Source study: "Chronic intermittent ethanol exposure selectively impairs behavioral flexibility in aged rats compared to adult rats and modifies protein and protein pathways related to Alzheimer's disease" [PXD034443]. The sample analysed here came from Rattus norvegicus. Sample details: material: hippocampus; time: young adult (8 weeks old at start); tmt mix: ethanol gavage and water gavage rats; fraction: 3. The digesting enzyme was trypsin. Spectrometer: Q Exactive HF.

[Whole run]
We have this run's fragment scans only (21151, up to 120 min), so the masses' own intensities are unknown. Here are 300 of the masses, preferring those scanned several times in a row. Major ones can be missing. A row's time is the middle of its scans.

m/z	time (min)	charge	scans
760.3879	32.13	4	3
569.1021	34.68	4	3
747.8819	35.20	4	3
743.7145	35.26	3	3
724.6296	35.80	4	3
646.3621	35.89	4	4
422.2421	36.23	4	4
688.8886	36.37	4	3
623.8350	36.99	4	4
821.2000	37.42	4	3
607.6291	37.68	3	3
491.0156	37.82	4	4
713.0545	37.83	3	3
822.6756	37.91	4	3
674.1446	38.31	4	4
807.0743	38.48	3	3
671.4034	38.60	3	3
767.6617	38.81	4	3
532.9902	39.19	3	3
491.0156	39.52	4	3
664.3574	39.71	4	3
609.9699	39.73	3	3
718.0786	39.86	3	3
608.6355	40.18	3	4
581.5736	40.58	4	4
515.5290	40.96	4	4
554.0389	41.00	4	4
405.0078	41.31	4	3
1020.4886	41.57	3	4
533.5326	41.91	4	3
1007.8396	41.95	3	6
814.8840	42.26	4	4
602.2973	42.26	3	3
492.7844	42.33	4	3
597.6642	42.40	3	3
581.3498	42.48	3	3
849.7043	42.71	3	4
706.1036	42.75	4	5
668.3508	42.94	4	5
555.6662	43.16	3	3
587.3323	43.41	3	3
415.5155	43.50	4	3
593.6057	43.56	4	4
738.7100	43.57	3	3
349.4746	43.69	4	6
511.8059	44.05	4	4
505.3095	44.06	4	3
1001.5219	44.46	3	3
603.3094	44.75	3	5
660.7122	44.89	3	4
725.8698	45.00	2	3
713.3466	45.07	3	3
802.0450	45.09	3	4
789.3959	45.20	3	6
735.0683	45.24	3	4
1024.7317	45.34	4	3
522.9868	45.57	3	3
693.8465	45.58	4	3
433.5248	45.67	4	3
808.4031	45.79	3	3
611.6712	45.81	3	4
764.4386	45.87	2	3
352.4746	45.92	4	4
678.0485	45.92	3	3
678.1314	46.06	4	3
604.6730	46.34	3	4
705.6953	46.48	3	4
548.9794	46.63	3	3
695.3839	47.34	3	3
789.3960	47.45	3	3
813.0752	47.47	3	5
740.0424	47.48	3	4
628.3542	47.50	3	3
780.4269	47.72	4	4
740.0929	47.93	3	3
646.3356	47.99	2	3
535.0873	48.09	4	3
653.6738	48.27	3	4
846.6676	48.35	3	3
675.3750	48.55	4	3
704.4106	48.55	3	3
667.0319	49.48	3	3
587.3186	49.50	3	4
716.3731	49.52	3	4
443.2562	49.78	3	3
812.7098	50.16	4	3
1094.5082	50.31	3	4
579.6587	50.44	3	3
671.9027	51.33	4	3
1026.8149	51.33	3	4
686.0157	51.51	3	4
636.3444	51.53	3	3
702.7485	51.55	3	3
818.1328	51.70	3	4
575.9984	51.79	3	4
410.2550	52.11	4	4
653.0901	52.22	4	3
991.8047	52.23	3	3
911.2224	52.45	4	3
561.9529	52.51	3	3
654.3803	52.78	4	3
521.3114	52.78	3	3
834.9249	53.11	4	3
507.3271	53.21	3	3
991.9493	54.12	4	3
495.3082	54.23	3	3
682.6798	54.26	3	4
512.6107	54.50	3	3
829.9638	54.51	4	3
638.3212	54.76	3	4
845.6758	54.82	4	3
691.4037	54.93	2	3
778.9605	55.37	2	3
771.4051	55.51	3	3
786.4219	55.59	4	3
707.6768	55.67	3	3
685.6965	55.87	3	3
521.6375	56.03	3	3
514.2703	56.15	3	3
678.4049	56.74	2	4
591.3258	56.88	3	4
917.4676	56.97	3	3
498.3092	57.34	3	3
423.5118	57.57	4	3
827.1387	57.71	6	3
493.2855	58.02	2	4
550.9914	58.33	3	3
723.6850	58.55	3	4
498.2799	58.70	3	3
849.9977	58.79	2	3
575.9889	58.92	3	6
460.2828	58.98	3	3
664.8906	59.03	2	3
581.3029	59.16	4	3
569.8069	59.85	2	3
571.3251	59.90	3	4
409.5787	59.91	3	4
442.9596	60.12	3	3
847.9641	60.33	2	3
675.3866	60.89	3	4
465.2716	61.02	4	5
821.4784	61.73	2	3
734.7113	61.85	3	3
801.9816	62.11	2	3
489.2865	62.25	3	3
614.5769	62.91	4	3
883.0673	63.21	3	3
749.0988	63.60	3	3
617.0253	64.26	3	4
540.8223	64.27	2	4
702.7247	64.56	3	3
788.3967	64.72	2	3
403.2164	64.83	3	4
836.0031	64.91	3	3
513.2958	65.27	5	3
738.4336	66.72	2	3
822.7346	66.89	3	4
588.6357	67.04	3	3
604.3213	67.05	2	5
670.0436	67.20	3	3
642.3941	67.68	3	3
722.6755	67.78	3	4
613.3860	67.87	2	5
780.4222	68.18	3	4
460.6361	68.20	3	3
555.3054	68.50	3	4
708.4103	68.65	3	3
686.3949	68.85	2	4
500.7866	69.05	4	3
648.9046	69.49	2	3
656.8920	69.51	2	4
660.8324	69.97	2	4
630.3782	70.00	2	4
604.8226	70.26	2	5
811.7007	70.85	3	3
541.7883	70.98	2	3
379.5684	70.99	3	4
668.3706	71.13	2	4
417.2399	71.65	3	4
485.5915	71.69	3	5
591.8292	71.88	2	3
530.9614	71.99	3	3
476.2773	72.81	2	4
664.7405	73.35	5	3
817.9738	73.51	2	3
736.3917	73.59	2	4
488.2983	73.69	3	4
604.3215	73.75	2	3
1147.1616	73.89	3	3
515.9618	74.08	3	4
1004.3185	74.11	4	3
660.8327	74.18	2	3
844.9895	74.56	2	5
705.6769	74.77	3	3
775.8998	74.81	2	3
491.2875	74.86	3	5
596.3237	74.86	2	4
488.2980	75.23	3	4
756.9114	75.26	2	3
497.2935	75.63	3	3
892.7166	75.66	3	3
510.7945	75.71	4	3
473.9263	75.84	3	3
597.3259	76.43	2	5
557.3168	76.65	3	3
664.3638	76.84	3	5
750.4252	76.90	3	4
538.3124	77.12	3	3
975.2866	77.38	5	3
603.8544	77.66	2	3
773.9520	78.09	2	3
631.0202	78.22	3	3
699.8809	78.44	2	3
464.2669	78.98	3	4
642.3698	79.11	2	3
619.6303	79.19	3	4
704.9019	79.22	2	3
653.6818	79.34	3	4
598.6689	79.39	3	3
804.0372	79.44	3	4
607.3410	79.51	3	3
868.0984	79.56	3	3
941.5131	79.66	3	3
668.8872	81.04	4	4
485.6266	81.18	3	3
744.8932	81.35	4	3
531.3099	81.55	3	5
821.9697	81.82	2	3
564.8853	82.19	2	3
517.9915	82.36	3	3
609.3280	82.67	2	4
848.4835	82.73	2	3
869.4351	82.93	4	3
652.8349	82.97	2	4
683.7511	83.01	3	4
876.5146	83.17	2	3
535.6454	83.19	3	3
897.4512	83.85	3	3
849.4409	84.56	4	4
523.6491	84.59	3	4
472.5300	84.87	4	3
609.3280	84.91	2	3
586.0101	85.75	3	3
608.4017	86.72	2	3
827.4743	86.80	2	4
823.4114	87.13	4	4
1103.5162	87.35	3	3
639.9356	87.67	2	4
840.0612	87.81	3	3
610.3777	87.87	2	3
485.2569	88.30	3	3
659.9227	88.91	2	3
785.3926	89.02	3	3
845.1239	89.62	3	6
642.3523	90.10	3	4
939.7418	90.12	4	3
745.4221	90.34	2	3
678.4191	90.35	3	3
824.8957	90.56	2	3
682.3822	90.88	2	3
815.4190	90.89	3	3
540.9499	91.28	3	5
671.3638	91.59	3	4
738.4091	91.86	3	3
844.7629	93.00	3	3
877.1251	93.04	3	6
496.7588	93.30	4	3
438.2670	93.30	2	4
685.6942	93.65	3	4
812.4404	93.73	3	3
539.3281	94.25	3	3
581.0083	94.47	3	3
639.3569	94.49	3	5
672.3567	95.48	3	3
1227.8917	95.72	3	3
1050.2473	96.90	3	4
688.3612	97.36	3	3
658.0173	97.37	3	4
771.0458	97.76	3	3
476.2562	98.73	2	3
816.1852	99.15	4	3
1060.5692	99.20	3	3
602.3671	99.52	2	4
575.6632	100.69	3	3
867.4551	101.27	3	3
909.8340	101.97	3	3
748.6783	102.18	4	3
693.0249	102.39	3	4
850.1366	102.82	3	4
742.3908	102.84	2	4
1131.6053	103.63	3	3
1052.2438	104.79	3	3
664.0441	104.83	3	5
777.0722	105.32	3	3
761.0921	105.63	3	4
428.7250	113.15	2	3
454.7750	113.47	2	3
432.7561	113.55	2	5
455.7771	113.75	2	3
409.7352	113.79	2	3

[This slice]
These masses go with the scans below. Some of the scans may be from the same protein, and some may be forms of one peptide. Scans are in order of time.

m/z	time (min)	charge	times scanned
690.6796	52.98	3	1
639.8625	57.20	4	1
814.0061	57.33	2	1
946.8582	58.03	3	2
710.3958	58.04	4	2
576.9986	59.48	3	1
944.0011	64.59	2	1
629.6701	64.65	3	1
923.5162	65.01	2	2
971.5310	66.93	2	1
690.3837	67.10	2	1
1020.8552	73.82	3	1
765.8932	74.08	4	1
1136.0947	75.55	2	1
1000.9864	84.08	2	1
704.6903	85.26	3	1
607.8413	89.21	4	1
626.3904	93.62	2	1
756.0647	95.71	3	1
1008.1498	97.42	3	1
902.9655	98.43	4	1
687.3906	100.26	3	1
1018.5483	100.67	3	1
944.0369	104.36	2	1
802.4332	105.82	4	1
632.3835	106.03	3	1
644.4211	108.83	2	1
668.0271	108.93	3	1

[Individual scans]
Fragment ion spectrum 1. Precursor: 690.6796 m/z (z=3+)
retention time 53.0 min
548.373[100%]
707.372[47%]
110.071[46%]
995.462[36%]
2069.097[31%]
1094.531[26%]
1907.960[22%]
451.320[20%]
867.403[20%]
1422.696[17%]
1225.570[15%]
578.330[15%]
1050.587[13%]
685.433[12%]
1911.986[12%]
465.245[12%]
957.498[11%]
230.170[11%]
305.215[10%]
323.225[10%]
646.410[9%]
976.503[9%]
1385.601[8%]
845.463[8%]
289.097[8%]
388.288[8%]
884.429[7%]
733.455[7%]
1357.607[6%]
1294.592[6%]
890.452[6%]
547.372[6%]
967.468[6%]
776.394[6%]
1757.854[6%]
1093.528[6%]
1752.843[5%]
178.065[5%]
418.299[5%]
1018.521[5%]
Top candidate: [+304.2071]-C[+57.0215]LEC[+57.0215]QVMC[+57.0215]HPK[+304.2071] (0.99)
From: Citron rho-interacting kinase (Cit, E9PSL7)
Ions assigned: 110.071 is imm. H | 289.097 is internal C[+57.0215]Q | 305.215 is cleaved tag | 451.320 is y1 | 465.245 is b1 | 548.373 is y2 | 578.330 is b2 | 685.433 is y3 | 707.372 is b3 | 845.463 is y4 | 867.403 is b4 | 967.468 is a5 | 976.503 is y5 | 995.462 is b5 | 1094.531 is b6 | 1225.570 is b7 | 1357.607 is a8 | 1385.601 is b8

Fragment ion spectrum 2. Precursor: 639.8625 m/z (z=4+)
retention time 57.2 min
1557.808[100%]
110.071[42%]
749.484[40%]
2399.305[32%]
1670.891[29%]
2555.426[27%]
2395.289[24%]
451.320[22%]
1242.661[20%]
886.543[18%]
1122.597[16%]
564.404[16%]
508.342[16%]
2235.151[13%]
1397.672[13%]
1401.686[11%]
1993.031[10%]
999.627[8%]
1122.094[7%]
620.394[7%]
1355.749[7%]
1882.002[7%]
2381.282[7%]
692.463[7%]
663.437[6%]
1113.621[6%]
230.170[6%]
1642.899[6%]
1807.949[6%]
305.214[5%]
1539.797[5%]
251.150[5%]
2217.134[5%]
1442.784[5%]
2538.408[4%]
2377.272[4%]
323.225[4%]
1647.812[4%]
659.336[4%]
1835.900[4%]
Top candidate: [+304.2071]-SK[+304.2071]C[+57.0215]EELSDLHGQLK[+304.2071] (0.99)
From: Ribosome-binding protein 1 (Rrbp1, F1M853)
Ions assigned: 110.071 is imm. H | 251.150 is internal LH | 305.214 is cleaved tag | 451.320 is y1 | 564.404 is y2 | 692.463 is y3 | 749.484 is y4 | 886.543 is y5 | 999.627 is y6 | 1113.621 is b4 | 1242.661 is b5 | 1355.749 is b6 | 1442.784 is b7 | 1539.797 is b8-18 | 1557.808 is b8 | 1642.899 is a9 | 1670.891 is b9 | 1807.949 is b10 | 1993.031 is b12

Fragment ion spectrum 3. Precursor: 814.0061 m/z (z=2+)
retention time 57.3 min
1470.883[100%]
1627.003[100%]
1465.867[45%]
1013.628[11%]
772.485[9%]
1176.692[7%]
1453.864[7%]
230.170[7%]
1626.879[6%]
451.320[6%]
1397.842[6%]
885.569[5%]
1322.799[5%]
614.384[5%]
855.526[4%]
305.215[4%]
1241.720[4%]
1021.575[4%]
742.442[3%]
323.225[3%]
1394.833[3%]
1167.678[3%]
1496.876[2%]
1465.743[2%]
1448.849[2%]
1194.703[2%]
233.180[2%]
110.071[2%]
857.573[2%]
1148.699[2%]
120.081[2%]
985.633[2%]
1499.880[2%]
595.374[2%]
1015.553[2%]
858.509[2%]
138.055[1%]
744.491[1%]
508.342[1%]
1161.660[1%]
Top candidate: [+304.2071]-TIVGPLQYK[+304.2071] (0.60)
From: Secretory phospholipase A2 receptor (Pla2r1, F1M495), if the peptide is right
Ions assigned: 305.215 is cleaved tag | 451.320 is y1 | 614.384 is y2 | 742.442 is y3 | 744.491 is a5 | 772.485 is b5 | 855.526 is y4 | 857.573 is a6 | 885.569 is b6 | 985.633 is a7 | 1013.628 is b7 | 1148.699 is a8 | 1176.692 is b8 | 1627.003 is p

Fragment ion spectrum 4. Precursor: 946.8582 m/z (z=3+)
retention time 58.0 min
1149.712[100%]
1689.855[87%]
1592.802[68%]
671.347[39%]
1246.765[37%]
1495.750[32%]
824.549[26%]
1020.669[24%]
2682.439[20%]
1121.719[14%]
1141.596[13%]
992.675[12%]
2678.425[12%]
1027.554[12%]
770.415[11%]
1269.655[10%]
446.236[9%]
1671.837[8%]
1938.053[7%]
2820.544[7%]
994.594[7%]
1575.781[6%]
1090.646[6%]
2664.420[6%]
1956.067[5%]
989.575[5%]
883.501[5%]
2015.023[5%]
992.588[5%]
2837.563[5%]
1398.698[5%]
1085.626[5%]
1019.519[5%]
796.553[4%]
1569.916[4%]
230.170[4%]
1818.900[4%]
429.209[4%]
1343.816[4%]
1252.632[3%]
Top candidate: [+304.2071]-SK[+304.2071]PVEPPPEQNGSIVPQPSSR (0.99)
From: Synaptosomal-associated protein 29 (Snap29, Q9Z2P6)
Ions assigned: 429.209 is y4-17 | 446.236 is y4 | 671.347 is y6 | 770.415 is y7 | 796.553 is a2 | 824.549 is b2 | 883.501 is y8 | 992.675 is a4 | 1020.669 is b4 | 1027.554 is y10 | 1121.719 is a5 | 1141.596 is y11 | 1149.712 is b5 | 1246.765 is b6 | 1252.632 is y12-17 | 1269.655 is y12 | 1343.816 is b7 | 1398.698 is y13 | 1495.750 is y14 | 1569.916 is b9 | 1575.781 is y15-17 | 1592.802 is y15 | 1671.837 is y16-18 | 1689.855 is y16 | 1818.900 is y17 | 1938.053 is b13-18 | 1956.067 is b13 | 2015.023 is y19

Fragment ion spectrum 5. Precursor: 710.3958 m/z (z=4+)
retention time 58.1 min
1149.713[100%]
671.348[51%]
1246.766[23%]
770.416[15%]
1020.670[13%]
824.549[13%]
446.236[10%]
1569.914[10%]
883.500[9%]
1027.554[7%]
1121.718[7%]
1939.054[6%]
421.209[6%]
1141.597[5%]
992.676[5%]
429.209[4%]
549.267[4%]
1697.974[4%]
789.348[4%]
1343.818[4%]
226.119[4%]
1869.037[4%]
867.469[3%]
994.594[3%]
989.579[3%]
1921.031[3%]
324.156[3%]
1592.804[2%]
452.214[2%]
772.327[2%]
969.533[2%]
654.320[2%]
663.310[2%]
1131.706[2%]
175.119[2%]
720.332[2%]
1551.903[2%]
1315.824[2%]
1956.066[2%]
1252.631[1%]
The same neutral mass as scan 4, in a different charge state and at about the same time. The peaks in common include that scan's b13, y4, y6, y7, y8, y10, y11 and y15.
Top candidate: [+304.2071]-SK[+304.2071]PVEPPPEQNGSIVPQPSSR (0.99)
From: Synaptosomal-associated protein 29 (Snap29, Q9Z2P6)
Ions assigned: 175.119 is y1 | 226.119 is internal PQ | 324.156 is internal EPP | 421.209 is internal EPPP | 429.209 is y4-17 | 446.236 is y4 | 452.214 is internal PPEQ | 549.267 is internal PPPEQ | 654.320 is y6-17 | 663.310 is internal PPPEQN | 671.348 is y6 | 770.416 is y7 | 824.549 is b2 | 883.500 is y8 | 969.533 is b13-18^2 | 992.676 is a4 | 1020.670 is b4 | 1027.554 is y10 | 1121.718 is a5 | 1131.706 is b5-18 | 1141.597 is y11 | 1149.713 is b5 | 1246.766 is b6 | 1252.631 is y12-17 | 1315.824 is a7 | 1343.818 is b7 | 1551.903 is b9-18 | 1569.914 is b9 | 1592.804 is y15 | 1697.974 is b10 | 1869.037 is b12 | 1939.054 is b13-17 | 1956.066 is b13

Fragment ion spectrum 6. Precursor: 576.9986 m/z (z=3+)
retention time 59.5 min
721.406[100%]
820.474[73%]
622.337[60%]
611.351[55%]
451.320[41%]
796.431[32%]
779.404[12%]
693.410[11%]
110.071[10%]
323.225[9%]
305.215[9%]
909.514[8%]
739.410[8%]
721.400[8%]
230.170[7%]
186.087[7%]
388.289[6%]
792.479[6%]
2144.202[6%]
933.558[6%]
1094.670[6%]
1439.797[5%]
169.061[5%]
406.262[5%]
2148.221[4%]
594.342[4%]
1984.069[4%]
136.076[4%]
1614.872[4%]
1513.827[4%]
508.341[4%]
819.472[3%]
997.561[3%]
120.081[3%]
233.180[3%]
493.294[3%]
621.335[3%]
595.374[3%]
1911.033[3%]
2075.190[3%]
Top candidate: [+304.2071]-TSEVVIGQC[+57.0215]K[+304.2071] (0.99)
From: Histidine-rich glycoprotein (Hrg, Q99PS8)
Ions assigned: 186.087 is internal GQ | 305.215 is cleaved tag | 406.262 is b1 | 451.320 is y1 | 493.294 is b2 | 594.342 is a3 | 611.351 is y2 | 622.337 is b3 | 693.410 is a4 | 721.400 is y3-18 | 721.406 is b4 | 739.410 is y3 | 779.404 is y4-17 | 792.479 is a5 | 796.431 is y4 | 820.474 is b5 | 909.514 is y5 | 933.558 is b6

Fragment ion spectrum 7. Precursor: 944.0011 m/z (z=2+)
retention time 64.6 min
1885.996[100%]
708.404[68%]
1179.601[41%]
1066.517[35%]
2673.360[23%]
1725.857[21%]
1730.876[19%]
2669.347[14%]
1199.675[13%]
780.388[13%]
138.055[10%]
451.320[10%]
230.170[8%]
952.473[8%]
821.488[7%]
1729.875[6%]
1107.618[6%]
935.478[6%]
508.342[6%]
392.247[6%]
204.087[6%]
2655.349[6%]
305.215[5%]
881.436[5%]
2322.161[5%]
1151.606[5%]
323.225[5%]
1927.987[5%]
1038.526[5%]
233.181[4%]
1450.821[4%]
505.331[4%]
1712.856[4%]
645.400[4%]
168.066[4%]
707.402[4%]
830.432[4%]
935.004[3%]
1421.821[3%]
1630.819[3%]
Top candidate: [+304.2071]-SIC[+57.0215]DTANIPC[+57.0215]K[+304.2071] (0.99)
From: Ribonuclease 4 (Rnase4, O55004)
Ions assigned: 305.215 is cleaved tag | 392.247 is b1 | 451.320 is y1 | 505.331 is b2 | 708.404 is y3 | 780.388 is b4 | 821.488 is y4 | 881.436 is b5 | 935.004 is p-18^2 | 952.473 is b6 | 1038.526 is a7 | 1066.517 is b7 | 1107.618 is y7 | 1151.606 is a8 | 1179.601 is b8

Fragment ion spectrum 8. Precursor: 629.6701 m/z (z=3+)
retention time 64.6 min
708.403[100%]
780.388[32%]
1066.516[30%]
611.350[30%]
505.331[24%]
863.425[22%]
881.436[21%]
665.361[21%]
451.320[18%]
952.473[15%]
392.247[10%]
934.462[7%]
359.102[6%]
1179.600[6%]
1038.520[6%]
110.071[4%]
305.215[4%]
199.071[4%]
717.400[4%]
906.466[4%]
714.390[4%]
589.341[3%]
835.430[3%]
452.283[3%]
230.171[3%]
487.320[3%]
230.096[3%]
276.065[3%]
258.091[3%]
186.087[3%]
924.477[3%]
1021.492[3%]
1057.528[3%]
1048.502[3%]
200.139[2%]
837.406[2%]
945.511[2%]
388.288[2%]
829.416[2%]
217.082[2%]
Same neutral mass as scan 7, at another charge and at about the same time. Recurring here: scan 7's b2, b4, b5, b6, b7, b8, y1 and y3.
Top candidate: [+304.2071]-SIC[+57.0215]DTANIPC[+57.0215]K[+304.2071] (0.99)
From: Ribonuclease 4 (Rnase4, O55004)
Ions assigned: 186.087 is internal AN | 199.071 is internal DT-18 | 217.082 is internal DT | 230.096 is internal PC[+57.0215]-28 | 258.091 is internal PC[+57.0215] | 276.065 is internal C[+57.0215]D | 305.215 is cleaved tag | 392.247 is b1 | 451.320 is y1 | 487.320 is b2-18 | 505.331 is b2 | 611.350 is y2 | 665.361 is b3 | 708.403 is y3 | 780.388 is b4 | 863.425 is b5-18 | 881.436 is b5 | 924.477 is a6 | 934.462 is b6-18 | 952.473 is b6 | 1038.520 is a7 | 1048.502 is b7-18 | 1066.516 is b7 | 1179.600 is b8

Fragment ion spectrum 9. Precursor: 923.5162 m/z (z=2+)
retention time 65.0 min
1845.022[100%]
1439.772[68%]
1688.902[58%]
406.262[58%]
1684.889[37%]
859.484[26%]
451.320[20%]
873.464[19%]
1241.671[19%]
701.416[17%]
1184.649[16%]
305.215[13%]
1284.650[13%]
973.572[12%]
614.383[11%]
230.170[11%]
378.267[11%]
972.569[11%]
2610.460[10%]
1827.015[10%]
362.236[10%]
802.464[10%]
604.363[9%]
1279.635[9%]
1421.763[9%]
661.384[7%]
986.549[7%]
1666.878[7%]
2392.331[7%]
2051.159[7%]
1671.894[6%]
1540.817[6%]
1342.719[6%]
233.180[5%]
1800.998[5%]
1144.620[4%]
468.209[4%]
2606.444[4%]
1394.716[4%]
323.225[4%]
Top candidate: unidentified

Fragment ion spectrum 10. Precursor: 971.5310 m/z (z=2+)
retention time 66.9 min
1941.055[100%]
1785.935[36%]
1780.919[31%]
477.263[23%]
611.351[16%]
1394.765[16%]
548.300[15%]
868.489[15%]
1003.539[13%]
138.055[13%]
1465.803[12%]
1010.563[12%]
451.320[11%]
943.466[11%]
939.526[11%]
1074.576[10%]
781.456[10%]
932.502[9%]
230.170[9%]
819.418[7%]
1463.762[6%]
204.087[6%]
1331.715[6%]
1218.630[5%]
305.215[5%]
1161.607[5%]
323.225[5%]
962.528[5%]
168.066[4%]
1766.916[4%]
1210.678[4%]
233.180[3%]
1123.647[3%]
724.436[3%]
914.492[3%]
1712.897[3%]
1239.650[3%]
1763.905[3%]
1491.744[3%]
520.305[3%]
Top candidate: [+304.2071]-GDAPSSLAASGIC[+57.0215]K[+304.2071] (0.99)
From: GTPase activating Rap/RanGAP domain-like 3 (Garnl3, A0A8I5ZUD1)
Ions assigned: 305.215 is cleaved tag | 451.320 is y1 | 477.263 is b2 | 520.305 is a3 | 548.300 is b3 | 611.351 is y2 | 724.436 is y3 | 781.456 is y4 | 819.418 is b6 | 868.489 is y5 | 914.492 is b7-18 | 932.502 is b7 | 939.526 is y6 | 962.528 is p-18^2 | 1003.539 is b8 | 1010.563 is y7 | 1074.576 is b9 | 1123.647 is y8 | 1161.607 is b10 | 1210.678 is y9 | 1218.630 is b11 | 1331.715 is b12 | 1394.765 is y11 | 1465.803 is y12 | 1491.744 is b13

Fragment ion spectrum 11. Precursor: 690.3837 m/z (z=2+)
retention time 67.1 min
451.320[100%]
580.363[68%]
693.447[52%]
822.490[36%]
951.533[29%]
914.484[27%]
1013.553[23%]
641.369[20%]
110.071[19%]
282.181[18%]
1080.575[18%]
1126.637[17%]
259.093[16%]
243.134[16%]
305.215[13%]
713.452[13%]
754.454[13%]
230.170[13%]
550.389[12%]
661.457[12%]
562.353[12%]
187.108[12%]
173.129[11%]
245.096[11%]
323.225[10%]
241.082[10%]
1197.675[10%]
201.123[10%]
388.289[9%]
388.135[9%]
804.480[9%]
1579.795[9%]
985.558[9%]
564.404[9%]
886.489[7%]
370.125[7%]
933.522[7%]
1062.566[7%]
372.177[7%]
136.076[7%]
Top candidate: VSIEEELEK[+304.2071] (0.99)
From: Potassium channel tetramerization domain containing 16 (Kctd16, A0ABK0M5I7)
Ions assigned: 173.129 is internal SI-28 | 187.108 is b2 | 201.123 is internal SI | 241.082 is internal EE-18 | 243.134 is internal IE | 259.093 is internal EE | 282.181 is b3-18 | 305.215 is cleaved tag | 370.125 is internal EEE-18 | 372.177 is internal IEE | 388.135 is internal EEE | 451.320 is y1 | 562.353 is y2-18 | 580.363 is y2 | 693.447 is y3 | 804.480 is y4-18 | 822.490 is y4 | 933.522 is y5-18 | 951.533 is y5 | 1062.566 is y6-18 | 1080.575 is y6

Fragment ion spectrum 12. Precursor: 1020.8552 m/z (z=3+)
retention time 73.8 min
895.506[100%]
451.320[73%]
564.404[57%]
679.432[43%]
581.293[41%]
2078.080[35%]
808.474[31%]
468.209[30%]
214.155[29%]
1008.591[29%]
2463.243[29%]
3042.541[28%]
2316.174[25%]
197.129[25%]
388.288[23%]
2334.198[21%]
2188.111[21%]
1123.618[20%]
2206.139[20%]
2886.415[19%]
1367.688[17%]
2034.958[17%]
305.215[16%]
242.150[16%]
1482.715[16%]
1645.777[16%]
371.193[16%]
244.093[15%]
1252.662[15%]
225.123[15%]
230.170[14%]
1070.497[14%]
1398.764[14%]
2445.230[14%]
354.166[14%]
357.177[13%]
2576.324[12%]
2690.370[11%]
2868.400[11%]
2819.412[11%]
Top candidate: QLENLEQQK[+304.2071]YDDEDISEDIK[+304.2071] (0.99)
From: V-type proton ATPase subunit H (Atp6v1h, A0A8I5ZWI2)
Ions assigned: 214.155 is a2 | 225.123 is b2-17 | 242.150 is b2 | 244.093 is internal EN | 305.215 is cleaved tag | 354.166 is b3-17 | 357.177 is internal LEN | 371.193 is b3 | 451.320 is y1 | 468.209 is b4-17 | 564.404 is y2 | 581.293 is b5-17 | 679.432 is y3 | 808.474 is y4 | 895.506 is y5 | 1008.591 is y6 | 1123.618 is y7 | 1252.662 is y8 | 1367.688 is y9 | 1398.764 is b9-17 | 1482.715 is y10 | 1645.777 is y11 | 2034.958 is b14-18 | 2078.080 is y12 | 2188.111 is y13-18 | 2206.139 is y13 | 2316.174 is y14-18 | 2334.198 is y14 | 2445.230 is y15-18 | 2463.243 is y15 | 2576.324 is y16 | 2690.370 is y17 | 2819.412 is y18

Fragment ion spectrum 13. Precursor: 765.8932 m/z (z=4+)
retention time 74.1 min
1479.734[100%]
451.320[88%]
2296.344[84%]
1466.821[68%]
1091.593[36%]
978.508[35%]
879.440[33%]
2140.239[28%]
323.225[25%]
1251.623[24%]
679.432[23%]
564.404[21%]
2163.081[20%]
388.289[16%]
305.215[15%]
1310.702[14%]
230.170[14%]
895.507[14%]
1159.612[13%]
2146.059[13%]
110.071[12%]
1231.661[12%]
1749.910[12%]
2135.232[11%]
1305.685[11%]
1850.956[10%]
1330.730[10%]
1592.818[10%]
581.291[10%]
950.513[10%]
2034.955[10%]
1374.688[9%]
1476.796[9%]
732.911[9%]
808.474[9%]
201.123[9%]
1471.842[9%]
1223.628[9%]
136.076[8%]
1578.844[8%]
Same neutral mass as scan 12, in a different charge state and at about the same time. The peaks in common include scan 12's y1, y2, y3, y4 and y5.
Top candidate: QLENLEQQK[+304.2071]YDDEDISEDIK[+304.2071] (0.90)
From: V-type proton ATPase subunit H (Atp6v1h, A0A8I5ZWI2)
Ions assigned: 136.076 is imm. Y | 305.215 is cleaved tag | 451.320 is y1 | 564.404 is y2 | 581.291 is b5-17 | 679.432 is y3 | 808.474 is y4 | 895.507 is y5 | 1578.844 is b10 | 2034.955 is b14-18

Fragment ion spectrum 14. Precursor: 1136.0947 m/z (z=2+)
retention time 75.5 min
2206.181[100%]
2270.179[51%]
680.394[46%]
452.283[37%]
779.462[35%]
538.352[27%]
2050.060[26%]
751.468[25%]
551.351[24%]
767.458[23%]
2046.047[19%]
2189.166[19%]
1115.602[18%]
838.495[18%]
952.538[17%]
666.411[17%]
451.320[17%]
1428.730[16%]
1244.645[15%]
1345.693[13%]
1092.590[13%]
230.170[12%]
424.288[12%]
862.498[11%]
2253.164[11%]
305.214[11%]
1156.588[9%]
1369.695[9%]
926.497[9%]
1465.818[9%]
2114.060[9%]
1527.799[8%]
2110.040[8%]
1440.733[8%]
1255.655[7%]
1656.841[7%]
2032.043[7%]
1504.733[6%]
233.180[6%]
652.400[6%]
Top candidate: [+304.2071]-FVEVM[+15.9949]TEYNATQSK[+304.2071] (0.99)
From: Syntaxin-1B (Stx1b, P61265)
Ions assigned: 305.214 is cleaved tag | 424.288 is a1 | 451.320 is y1 | 452.283 is b1 | 538.352 is y2 | 551.351 is b2 | 652.400 is a3 | 666.411 is y3 | 680.394 is b3 | 751.468 is a4 | 767.458 is y4 | 779.462 is b4 | 838.495 is y5 | 862.498 is b5-64 | 926.497 is b5 | 952.538 is y6 | 1092.590 is b7-64 | 1115.602 is y7 | 1156.588 is b7 | 1244.645 is y8 | 1255.655 is b8-64 | 1345.693 is y9 | 1369.695 is b9-64 | 1428.730 is y10-64 | 1440.733 is b10-64 | 1504.733 is b10 | 1527.799 is y11-64 | 1656.841 is y12-64

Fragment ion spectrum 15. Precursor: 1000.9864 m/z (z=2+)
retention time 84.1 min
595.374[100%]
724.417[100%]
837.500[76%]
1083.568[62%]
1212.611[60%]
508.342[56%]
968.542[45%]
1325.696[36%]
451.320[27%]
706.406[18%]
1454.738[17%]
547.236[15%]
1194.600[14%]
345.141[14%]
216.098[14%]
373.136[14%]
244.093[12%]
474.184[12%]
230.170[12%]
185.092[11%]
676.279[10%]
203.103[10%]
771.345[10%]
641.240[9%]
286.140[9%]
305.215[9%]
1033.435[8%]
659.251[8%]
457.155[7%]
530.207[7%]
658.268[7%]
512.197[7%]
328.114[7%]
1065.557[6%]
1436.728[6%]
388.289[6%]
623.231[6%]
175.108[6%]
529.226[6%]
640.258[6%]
Top candidate: TTTNEELEDMLESGK[+304.2071] (0.99)
From: Syntaxin-1B (Stx1b, P61265)
Ions assigned: 175.108 is a2 | 185.092 is b2-18 | 203.103 is b2 | 216.098 is internal TN | 244.093 is internal NE | 286.140 is b3-18 | 305.215 is cleaved tag | 345.141 is internal TNE | 373.136 is internal NEE | 451.320 is y1 | 474.184 is internal TNEE | 508.342 is y2 | 529.226 is b5-18 | 530.207 is b5-17 | 547.236 is b5 | 595.374 is y3 | 658.268 is b6-18 | 659.251 is b6-17 | 676.279 is b6 | 706.406 is y4-18 | 724.417 is y4 | 837.500 is y5 | 968.542 is y6 | 1033.435 is b9 | 1065.557 is y7-18 | 1083.568 is y7 | 1194.600 is y8-18 | 1212.611 is y8 | 1325.696 is y9 | 1436.728 is y10-18 | 1454.738 is y10

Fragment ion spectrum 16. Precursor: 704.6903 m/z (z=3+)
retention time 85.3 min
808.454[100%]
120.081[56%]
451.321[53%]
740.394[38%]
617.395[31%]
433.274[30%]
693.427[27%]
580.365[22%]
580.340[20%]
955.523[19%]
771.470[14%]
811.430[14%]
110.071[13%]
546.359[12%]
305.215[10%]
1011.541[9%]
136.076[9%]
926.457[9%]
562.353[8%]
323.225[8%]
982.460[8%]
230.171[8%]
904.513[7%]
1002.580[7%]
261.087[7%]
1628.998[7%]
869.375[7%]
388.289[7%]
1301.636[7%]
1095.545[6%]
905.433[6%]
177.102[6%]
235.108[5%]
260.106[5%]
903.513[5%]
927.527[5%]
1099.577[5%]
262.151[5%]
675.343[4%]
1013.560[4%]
Top candidate: [+304.2071]-QFLDFGSSN[+0.9840]AC[+57.0215]EK[+304.2071] (0.99)
From: [Pyruvate dehydrogenase (acetyl-transferring)] kinase isozyme 2, mitochondrial (Pdk2, Q64536)
Ions assigned: 120.081 is imm. F | 305.215 is cleaved tag | 433.274 is b1 | 451.321 is y1 | 562.353 is y2-18 | 580.340 is b2 | 580.365 is y2 | 693.427 is b3 | 740.394 is y3 | 808.454 is b4 | 811.430 is y4 | 926.457 is y5 | 927.527 is a5 | 955.523 is b5 | 1099.577 is b7 | 1301.636 is b9

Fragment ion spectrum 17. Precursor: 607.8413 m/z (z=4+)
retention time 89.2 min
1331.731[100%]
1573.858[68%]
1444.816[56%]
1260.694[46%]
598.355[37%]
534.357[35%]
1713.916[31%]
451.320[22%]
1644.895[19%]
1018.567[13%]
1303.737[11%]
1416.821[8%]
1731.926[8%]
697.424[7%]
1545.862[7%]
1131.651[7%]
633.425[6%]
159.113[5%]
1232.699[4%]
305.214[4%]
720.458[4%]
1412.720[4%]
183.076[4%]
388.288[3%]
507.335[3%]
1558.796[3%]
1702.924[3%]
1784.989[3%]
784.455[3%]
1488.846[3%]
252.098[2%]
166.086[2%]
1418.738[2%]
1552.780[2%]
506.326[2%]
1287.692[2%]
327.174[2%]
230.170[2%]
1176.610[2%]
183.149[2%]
Top candidate: [+304.2071]-TIRPMDIEAIEASVM[+15.9949]K[+304.2071] (0.99)
From: Pyruvate dehydrogenase E1 component subunit beta, mitochondrial (Pdhb, P49432)
Ions assigned: 305.214 is cleaved tag | 451.320 is y1 | 534.357 is y2-64 | 598.355 is y2 | 633.425 is y3-64 | 697.424 is y3 | 720.458 is y4-64 | 784.455 is y4 | 1018.567 is b6 | 1131.651 is b7 | 1232.699 is a8 | 1260.694 is b8 | 1303.737 is a9 | 1331.731 is b9 | 1416.821 is a10 | 1444.816 is b10 | 1545.862 is a11 | 1573.858 is b11 | 1644.895 is b12 | 1713.916 is b13-18 | 1731.926 is b13

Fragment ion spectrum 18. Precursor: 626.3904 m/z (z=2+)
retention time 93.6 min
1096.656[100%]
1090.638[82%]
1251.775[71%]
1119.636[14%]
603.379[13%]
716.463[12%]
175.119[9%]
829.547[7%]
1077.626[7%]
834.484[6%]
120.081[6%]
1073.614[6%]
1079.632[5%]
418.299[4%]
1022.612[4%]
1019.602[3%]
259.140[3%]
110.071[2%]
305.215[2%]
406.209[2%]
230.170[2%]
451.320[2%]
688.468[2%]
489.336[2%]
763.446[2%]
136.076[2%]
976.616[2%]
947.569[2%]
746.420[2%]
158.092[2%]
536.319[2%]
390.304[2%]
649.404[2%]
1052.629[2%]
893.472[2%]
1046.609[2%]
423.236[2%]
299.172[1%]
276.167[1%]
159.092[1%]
Top candidate: [+304.2071]-LANILFTR (0.99)
From: Retinol dehydrogenase 14 (Rdh14, A6HAN7)
Ions assigned: 120.081 is imm. F | 158.092 is y1-17 | 175.119 is y1 | 259.140 is y2-17 | 276.167 is y2 | 299.172 is internal ANI | 305.215 is cleaved tag | 390.304 is a1 | 406.209 is y3-17 | 418.299 is b1 | 423.236 is y3 | 489.336 is b2 | 536.319 is y4 | 603.379 is b3 | 649.404 is y5 | 688.468 is a4 | 716.463 is b4 | 746.420 is y6-17 | 763.446 is y6 | 829.547 is b5 | 834.484 is y7 | 976.616 is b6 | 1251.775 is p

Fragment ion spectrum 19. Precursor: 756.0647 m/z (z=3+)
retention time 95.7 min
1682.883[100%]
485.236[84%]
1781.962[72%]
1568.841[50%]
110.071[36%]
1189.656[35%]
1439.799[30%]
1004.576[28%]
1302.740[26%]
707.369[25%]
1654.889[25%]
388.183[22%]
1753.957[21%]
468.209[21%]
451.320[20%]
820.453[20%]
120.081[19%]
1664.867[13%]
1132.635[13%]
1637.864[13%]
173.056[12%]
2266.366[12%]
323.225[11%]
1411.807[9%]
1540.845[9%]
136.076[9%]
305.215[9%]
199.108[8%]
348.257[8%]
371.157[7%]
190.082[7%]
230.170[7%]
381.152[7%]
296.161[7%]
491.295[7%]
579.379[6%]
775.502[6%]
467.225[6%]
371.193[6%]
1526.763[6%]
Top candidate: [+304.2071]-WTDLALQGLHENVPPTGN (0.99)
From: Anaphase-promoting complex subunit 13 (Anapc13, A6I2H8)
Ions assigned: 110.071 is imm. H | 173.056 is y2-17 | 190.082 is y2 | 199.108 is internal PT | 296.161 is internal PPT | 305.215 is cleaved tag | 371.157 is y4-17 | 381.152 is internal HEN | 388.183 is y4 | 467.225 is y5-18 | 468.209 is y5-17 | 485.236 is y5 | 491.295 is b1 | 707.369 is b3 | 820.453 is b4 | 1004.576 is b6 | 1132.635 is b7 | 1189.656 is b8 | 1302.740 is b9 | 1411.807 is a10 | 1439.799 is b10 | 1540.845 is a11 | 1568.841 is b11 | 1654.889 is a12 | 1664.867 is b12-18 | 1682.883 is b12 | 1753.957 is a13 | 1781.962 is b13

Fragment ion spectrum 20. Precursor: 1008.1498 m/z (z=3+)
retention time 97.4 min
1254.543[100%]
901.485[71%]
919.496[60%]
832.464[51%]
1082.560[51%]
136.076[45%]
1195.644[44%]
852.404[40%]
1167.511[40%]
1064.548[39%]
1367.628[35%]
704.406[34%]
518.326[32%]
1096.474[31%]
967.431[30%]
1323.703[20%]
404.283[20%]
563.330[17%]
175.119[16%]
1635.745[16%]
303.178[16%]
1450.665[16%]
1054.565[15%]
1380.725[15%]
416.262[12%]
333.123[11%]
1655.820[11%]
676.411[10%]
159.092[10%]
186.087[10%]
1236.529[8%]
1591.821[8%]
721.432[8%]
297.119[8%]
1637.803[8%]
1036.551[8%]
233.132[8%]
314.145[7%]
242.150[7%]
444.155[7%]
Top candidate: [+304.2071]-VNWQSYLQGQM[+15.9949]ISAEDC[+57.0215]EFIQR (0.99)
From: V-type proton ATPase subunit H (Atp6v1h, A0A8I5ZWI2)
Ions assigned: 136.076 is imm. Y | 159.092 is imm. W | 175.119 is y1 | 186.087 is internal QG | 242.150 is internal LQ | 303.178 is y2 | 314.145 is internal QGQ | 333.123 is internal GQM[+15.9949] | 404.283 is b1 | 416.262 is y3 | 518.326 is b2 | 563.330 is y4 | 676.411 is a3 | 704.406 is b3 | 832.464 is b4 | 852.404 is y6 | 901.485 is b5-18 | 919.496 is b5 | 967.431 is y7 | 1054.565 is a6 | 1064.548 is b6-18 | 1082.560 is b6 | 1096.474 is y8 | 1167.511 is y9 | 1195.644 is b7 | 1236.529 is y10-18 | 1254.543 is y10 | 1323.703 is b8 | 1367.628 is y11 | 1380.725 is b9 | 1450.665 is y12-64 | 1591.821 is b11-64 | 1635.745 is y14-64 | 1637.803 is b11-18 | 1655.820 is b11

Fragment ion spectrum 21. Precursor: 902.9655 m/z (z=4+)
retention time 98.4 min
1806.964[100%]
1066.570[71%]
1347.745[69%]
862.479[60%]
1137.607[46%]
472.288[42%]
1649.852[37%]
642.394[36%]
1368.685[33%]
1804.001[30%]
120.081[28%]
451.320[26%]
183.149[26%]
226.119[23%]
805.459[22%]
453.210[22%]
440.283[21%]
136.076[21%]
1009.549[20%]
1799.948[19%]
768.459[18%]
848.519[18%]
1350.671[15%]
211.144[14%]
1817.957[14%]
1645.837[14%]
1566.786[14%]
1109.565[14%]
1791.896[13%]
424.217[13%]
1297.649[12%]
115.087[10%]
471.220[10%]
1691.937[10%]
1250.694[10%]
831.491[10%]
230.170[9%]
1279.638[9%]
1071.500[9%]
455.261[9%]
Top candidate: [+304.2071]-LFSYMYSTAPTPQPGTGGTPLAGFGYGLPISR (0.90)
From: [Pyruvate dehydrogenase (acetyl-transferring)] kinase isozyme 2, mitochondrial (Pdk2, Q64536)
Ions assigned: 120.081 is imm. F | 136.076 is imm. Y | 183.149 is internal PL-28 | 211.144 is internal PL | 226.119 is internal PQ | 424.217 is internal PTPQ | 455.261 is y4-17 | 471.220 is internal PGTGGT | 472.288 is y4 | 642.394 is y6 | 805.459 is y7 | 862.479 is y8 | 1009.549 is y9 | 1066.570 is y10 | 1109.565 is b6 | 1137.607 is y11 | 1250.694 is y12 | 1279.638 is b8-18 | 1297.649 is b8 | 1347.745 is y13 | 1350.671 is b9-18 | 1368.685 is b9 | 1566.786 is b11 | 1645.837 is b12-18 | 1791.896 is b13 | 1799.948 is y19-18 | 1817.957 is y19

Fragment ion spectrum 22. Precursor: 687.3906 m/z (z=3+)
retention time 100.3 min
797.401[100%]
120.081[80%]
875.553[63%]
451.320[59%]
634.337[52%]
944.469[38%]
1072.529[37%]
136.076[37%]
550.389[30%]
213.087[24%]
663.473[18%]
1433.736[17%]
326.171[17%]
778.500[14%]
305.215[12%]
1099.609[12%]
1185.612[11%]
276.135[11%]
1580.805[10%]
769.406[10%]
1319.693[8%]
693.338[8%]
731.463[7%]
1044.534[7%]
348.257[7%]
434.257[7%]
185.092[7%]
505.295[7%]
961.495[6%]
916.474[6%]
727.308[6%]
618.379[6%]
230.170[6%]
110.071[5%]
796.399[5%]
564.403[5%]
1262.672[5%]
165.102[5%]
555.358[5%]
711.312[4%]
Top candidate: [+304.2071]-EAEYFQLPDLVK[+304.2071] (0.99)
From: Potassium channel tetramerization domain containing 16 (Kctd16, A0ABK0M5I7)
Ions assigned: 120.081 is imm. F | 136.076 is imm. Y | 185.092 is internal PD-28 | 213.087 is internal PD | 276.135 is internal FQ | 305.215 is cleaved tag | 326.171 is internal LPD | 434.257 is b1 | 451.320 is y1 | 505.295 is b2 | 550.389 is y2 | 634.337 is b3 | 663.473 is y3 | 769.406 is a4 | 778.500 is y4 | 797.401 is b4 | 875.553 is y5 | 916.474 is a5 | 944.469 is b5 | 1044.534 is a6 | 1072.529 is b6 | 1185.612 is b7

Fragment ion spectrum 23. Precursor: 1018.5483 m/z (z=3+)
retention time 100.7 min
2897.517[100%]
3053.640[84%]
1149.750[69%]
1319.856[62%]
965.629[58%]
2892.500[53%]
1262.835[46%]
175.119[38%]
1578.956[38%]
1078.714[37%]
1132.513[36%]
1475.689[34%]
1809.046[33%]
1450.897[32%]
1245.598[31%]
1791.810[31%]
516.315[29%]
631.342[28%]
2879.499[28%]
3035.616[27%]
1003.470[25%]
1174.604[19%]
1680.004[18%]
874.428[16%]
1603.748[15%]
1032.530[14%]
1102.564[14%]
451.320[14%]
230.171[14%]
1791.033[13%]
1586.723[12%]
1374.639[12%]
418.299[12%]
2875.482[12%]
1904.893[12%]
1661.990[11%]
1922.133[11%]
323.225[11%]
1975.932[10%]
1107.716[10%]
Top candidate: [+304.2071]-LK[+304.2071]DIALGMQTEIEEQDDILDR (0.99)
From: Synaptosomal-associated protein 29 (Snap29, Q9Z2P6)
Ions assigned: 175.119 is y1 | 418.299 is b1 | 516.315 is y4 | 631.342 is y5 | 874.428 is y7 | 965.629 is b3 | 1003.470 is y8 | 1078.714 is b4 | 1132.513 is y9 | 1149.750 is b5 | 1245.598 is y10 | 1262.835 is b6 | 1319.856 is b7 | 1374.639 is y11 | 1450.897 is b8 | 1475.689 is y12 | 1578.956 is b9 | 1586.723 is y13-17 | 1603.748 is y13 | 1661.990 is b10-18 | 1680.004 is b10 | 1791.033 is b11-18 | 1791.810 is y15 | 1809.046 is b11 | 1904.893 is y16 | 1922.133 is b12 | 1975.932 is y17 | 3053.640 is p

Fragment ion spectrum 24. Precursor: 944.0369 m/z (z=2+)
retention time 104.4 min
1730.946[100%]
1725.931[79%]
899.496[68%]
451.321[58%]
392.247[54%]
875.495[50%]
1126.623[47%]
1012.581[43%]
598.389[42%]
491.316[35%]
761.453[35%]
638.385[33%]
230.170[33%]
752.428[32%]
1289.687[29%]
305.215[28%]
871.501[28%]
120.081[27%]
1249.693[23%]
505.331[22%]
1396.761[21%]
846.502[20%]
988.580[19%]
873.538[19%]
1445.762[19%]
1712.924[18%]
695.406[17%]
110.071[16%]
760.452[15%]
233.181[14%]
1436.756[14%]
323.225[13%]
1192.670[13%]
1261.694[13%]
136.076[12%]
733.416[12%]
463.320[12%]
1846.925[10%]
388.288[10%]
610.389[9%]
Top candidate: [+304.2071]-SVFGGFINYFK[+304.2071] (0.99)
From: Synaptosomal-associated protein 29 (Snap29, Q9Z2P6)
Ions assigned: 120.081 is imm. F | 136.076 is imm. Y | 305.215 is cleaved tag | 392.247 is b1 | 451.321 is y1 | 463.320 is a2 | 491.316 is b2 | 598.389 is y2 | 610.389 is a3 | 638.385 is b3 | 695.406 is b4 | 752.428 is b5 | 761.453 is y3 | 871.501 is a6 | 875.495 is y4 | 899.496 is b6 | 988.580 is y5 | 1012.581 is b7 | 1126.623 is b8 | 1192.670 is y7 | 1249.693 is y8 | 1261.694 is a9 | 1289.687 is b9 | 1396.761 is y9 | 1436.756 is b10

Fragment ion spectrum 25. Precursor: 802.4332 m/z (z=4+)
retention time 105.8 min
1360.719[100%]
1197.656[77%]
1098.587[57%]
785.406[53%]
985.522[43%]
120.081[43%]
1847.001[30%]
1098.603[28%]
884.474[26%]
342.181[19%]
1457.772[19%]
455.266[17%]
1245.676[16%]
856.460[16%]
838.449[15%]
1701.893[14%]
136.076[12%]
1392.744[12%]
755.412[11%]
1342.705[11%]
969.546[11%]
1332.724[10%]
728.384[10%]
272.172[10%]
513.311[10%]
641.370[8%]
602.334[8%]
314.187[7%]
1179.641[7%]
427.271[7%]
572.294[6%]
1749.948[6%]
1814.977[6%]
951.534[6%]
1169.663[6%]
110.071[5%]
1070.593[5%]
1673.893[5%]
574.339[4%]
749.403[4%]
Top candidate: [+304.2071]-AHQNTLEVYPPFLFFLTVGGVYHPR (0.98)
From: Microsomal glutathione S-transferase 3 (Mgst3, D4ADS4)
Ions assigned: 110.071 is imm. H | 120.081 is imm. F | 136.076 is imm. Y | 272.172 is y2 | 342.181 is internal PPF | 455.266 is internal PPFL | 513.311 is b2 | 572.294 is y4 | 602.334 is internal PPFLF | 641.370 is b3 | 728.384 is y6 | 749.403 is internal PPFLFF | 755.412 is b4 | 785.406 is y7 | 838.449 is b5-18 | 856.460 is b5 | 884.474 is y8 | 951.534 is b6-18 | 969.546 is b6 | 985.522 is y9 | 1070.593 is a7 | 1098.587 is b7 | 1098.603 is y10 | 1169.663 is a8 | 1179.641 is b8-18 | 1197.656 is b8 | 1245.676 is y11 | 1332.724 is a9 | 1342.705 is b9-18 | 1360.719 is b9 | 1392.744 is y12 | 1457.772 is b10 | 1673.893 is a12 | 1701.893 is b12 | 1749.948 is y15 | 1814.977 is b13 | 1847.001 is y16

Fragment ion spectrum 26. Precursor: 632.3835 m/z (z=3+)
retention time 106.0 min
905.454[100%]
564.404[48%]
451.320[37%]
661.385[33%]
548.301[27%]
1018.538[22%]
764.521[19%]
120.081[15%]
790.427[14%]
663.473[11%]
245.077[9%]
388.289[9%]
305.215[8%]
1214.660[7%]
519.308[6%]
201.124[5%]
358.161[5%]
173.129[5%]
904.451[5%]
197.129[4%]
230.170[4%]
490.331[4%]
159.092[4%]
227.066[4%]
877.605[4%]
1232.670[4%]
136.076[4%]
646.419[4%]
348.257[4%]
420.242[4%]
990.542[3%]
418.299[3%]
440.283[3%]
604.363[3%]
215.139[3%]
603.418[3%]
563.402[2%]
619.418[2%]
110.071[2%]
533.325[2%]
Top candidate: [+304.2071]-DGAIEDIITVLK[+304.2071] (0.99)
From: Formin-like 2 (Fmnl2, A0ABK0L3S1)
Ions assigned: 173.129 is internal TV-28 | 197.129 is internal IT-18 | 201.124 is internal TV | 215.139 is internal IT | 227.066 is internal ED-18 | 245.077 is internal ED | 305.215 is cleaved tag | 358.161 is internal IED | 420.242 is b1 | 451.320 is y1 | 548.301 is b3 | 564.404 is y2 | 661.385 is b4 | 663.473 is y3 | 764.521 is y4 | 790.427 is b5 | 877.605 is y5 | 905.454 is b6 | 990.542 is a7 | 1018.538 is b7 | 1214.660 is b9-18 | 1232.670 is b9

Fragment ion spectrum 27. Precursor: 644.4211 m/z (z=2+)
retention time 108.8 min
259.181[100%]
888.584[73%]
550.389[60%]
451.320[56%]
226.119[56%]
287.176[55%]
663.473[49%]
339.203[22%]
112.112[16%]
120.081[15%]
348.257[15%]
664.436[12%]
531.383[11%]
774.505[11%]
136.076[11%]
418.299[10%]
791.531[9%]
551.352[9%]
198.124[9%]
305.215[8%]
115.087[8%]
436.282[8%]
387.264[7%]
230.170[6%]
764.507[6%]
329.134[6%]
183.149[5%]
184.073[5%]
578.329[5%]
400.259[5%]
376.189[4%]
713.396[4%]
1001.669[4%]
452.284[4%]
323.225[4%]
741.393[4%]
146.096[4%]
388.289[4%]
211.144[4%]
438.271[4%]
Top candidate: no reliable match

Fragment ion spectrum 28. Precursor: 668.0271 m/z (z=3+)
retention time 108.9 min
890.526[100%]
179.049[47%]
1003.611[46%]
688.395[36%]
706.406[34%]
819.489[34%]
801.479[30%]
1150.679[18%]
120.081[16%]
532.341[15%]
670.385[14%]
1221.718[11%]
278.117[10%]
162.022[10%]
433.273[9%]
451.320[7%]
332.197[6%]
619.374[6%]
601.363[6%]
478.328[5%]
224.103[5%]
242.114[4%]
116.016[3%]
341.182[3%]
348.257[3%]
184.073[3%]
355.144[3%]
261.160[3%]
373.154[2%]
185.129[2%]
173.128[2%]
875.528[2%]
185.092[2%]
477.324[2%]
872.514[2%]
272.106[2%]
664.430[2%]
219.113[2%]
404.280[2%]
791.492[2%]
Top candidate: [+304.2071]-GAVSSLALFALMGTTVC[+57.0215] (0.99)
From: Microsomal glutathione S-transferase 3 (Mgst3, D4ADS4)
Ions assigned: 120.081 is imm. F | 179.049 is y1 | 185.129 is internal LA | 219.113 is internal FA | 261.160 is internal LF | 278.117 is y2 | 332.197 is internal ALF | 433.273 is b2 | 532.341 is b3 | 601.363 is b4-18 | 619.374 is b4 | 688.395 is b5-18 | 706.406 is b5 | 791.492 is a6 | 801.479 is b6-18 | 819.489 is b6 | 872.514 is b7-18 | 890.526 is b7 | 1003.611 is b8 | 1150.679 is b9 | 1221.718 is b10

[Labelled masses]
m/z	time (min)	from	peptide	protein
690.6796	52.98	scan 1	[+304.2071]-C[+57.0215]LEC[+57.0215]QVMC[+57.0215]HPK[+304.2071]	Cit
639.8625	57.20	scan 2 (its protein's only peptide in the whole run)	[+304.2071]-SK[+304.2071]C[+57.0215]EELSDLHGQLK[+304.2071]	Rrbp1 (rests on one peptide)
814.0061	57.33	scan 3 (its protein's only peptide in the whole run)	[+304.2071]-TIVGPLQYK[+304.2071] (uncertain)	Pla2r1, if the peptide is right (rests on one peptide)
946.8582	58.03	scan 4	[+304.2071]-SK[+304.2071]PVEPPPEQNGSIVPQPSSR	Snap29
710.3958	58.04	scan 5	[+304.2071]-SK[+304.2071]PVEPPPEQNGSIVPQPSSR	Snap29
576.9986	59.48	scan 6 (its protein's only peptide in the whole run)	[+304.2071]-TSEVVIGQC[+57.0215]K[+304.2071]	Hrg (rests on one peptide)
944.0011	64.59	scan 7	[+304.2071]-SIC[+57.0215]DTANIPC[+57.0215]K[+304.2071]	Rnase4
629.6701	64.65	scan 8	[+304.2071]-SIC[+57.0215]DTANIPC[+57.0215]K[+304.2071]	Rnase4
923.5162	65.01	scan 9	unknown	-
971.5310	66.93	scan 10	[+304.2071]-GDAPSSLAASGIC[+57.0215]K[+304.2071]	Garnl3
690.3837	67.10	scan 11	VSIEEELEK[+304.2071]	Kctd16
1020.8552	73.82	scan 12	QLENLEQQK[+304.2071]YDDEDISEDIK[+304.2071]	Atp6v1h
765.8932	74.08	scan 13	QLENLEQQK[+304.2071]YDDEDISEDIK[+304.2071]	Atp6v1h
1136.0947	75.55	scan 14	[+304.2071]-FVEVM[+15.9949]TEYNATQSK[+304.2071]	Stx1b
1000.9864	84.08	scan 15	TTTNEELEDMLESGK[+304.2071]	Stx1b
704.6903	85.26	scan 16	[+304.2071]-QFLDFGSSN[+0.9840]AC[+57.0215]EK[+304.2071]	Pdk2
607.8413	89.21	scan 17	[+304.2071]-TIRPMDIEAIEASVM[+15.9949]K[+304.2071]	Pdhb
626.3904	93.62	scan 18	[+304.2071]-LANILFTR	Rdh14
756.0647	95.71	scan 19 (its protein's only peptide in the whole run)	[+304.2071]-WTDLALQGLHENVPPTGN	Anapc13 (rests on one peptide)
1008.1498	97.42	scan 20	[+304.2071]-VNWQSYLQGQM[+15.9949]ISAEDC[+57.0215]EFIQR	Atp6v1h
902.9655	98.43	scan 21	[+304.2071]-LFSYMYSTAPTPQPGTGGTPLAGFGYGLPISR	Pdk2
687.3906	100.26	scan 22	[+304.2071]-EAEYFQLPDLVK[+304.2071]	Kctd16
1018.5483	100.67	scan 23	[+304.2071]-LK[+304.2071]DIALGMQTEIEEQDDILDR	Snap29
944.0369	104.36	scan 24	[+304.2071]-SVFGGFINYFK[+304.2071]	Snap29
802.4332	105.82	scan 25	[+304.2071]-AHQNTLEVYPPFLFFLTVGGVYHPR	Mgst3
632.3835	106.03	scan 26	[+304.2071]-DGAIEDIITVLK[+304.2071]	Fmnl2
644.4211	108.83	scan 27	unknown	-
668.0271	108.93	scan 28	[+304.2071]-GAVSSLALFALMGTTVC[+57.0215]	Mgst3

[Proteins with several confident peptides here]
- Scans 4, 5, 23 and 24: 3 peptides of Synaptosomal-associated protein 29 (Snap29, Q9Z2P6). These scans cover residues 114-145 and 215-235 of its 257 residues.
- Scans 11 and 22: 2 peptides of Potassium channel tetramerization domain containing 16 (Kctd16, A0ABK0M5I7). These scans cover residues 109-120 and 388-396 of its 427 residues.
- Scans 12, 13 and 20: 2 peptides of V-type proton ATPase subunit H (Atp6v1h, A0A8I5ZWI2). These scans cover residues 31-52 and 317-336 of its 491 residues.
- Scans 14 and 15: 2 peptides of Syntaxin-1B (Stx1b, P61265). These scans cover residues 126-139 and 158-172 of its 288 residues.
- Scans 16 and 21: 2 peptides of [Pyruvate dehydrogenase (acetyl-transferring)] kinase isozyme 2, mitochondrial (Pdk2, Q64536). These scans cover residues 35-47 and 303-334 of its 407 residues.
- Scans 25 and 28: 2 peptides of Microsomal glutathione S-transferase 3 (Mgst3, D4ADS4). These scans cover residues 129-153 and 184-200 of its 221 residues.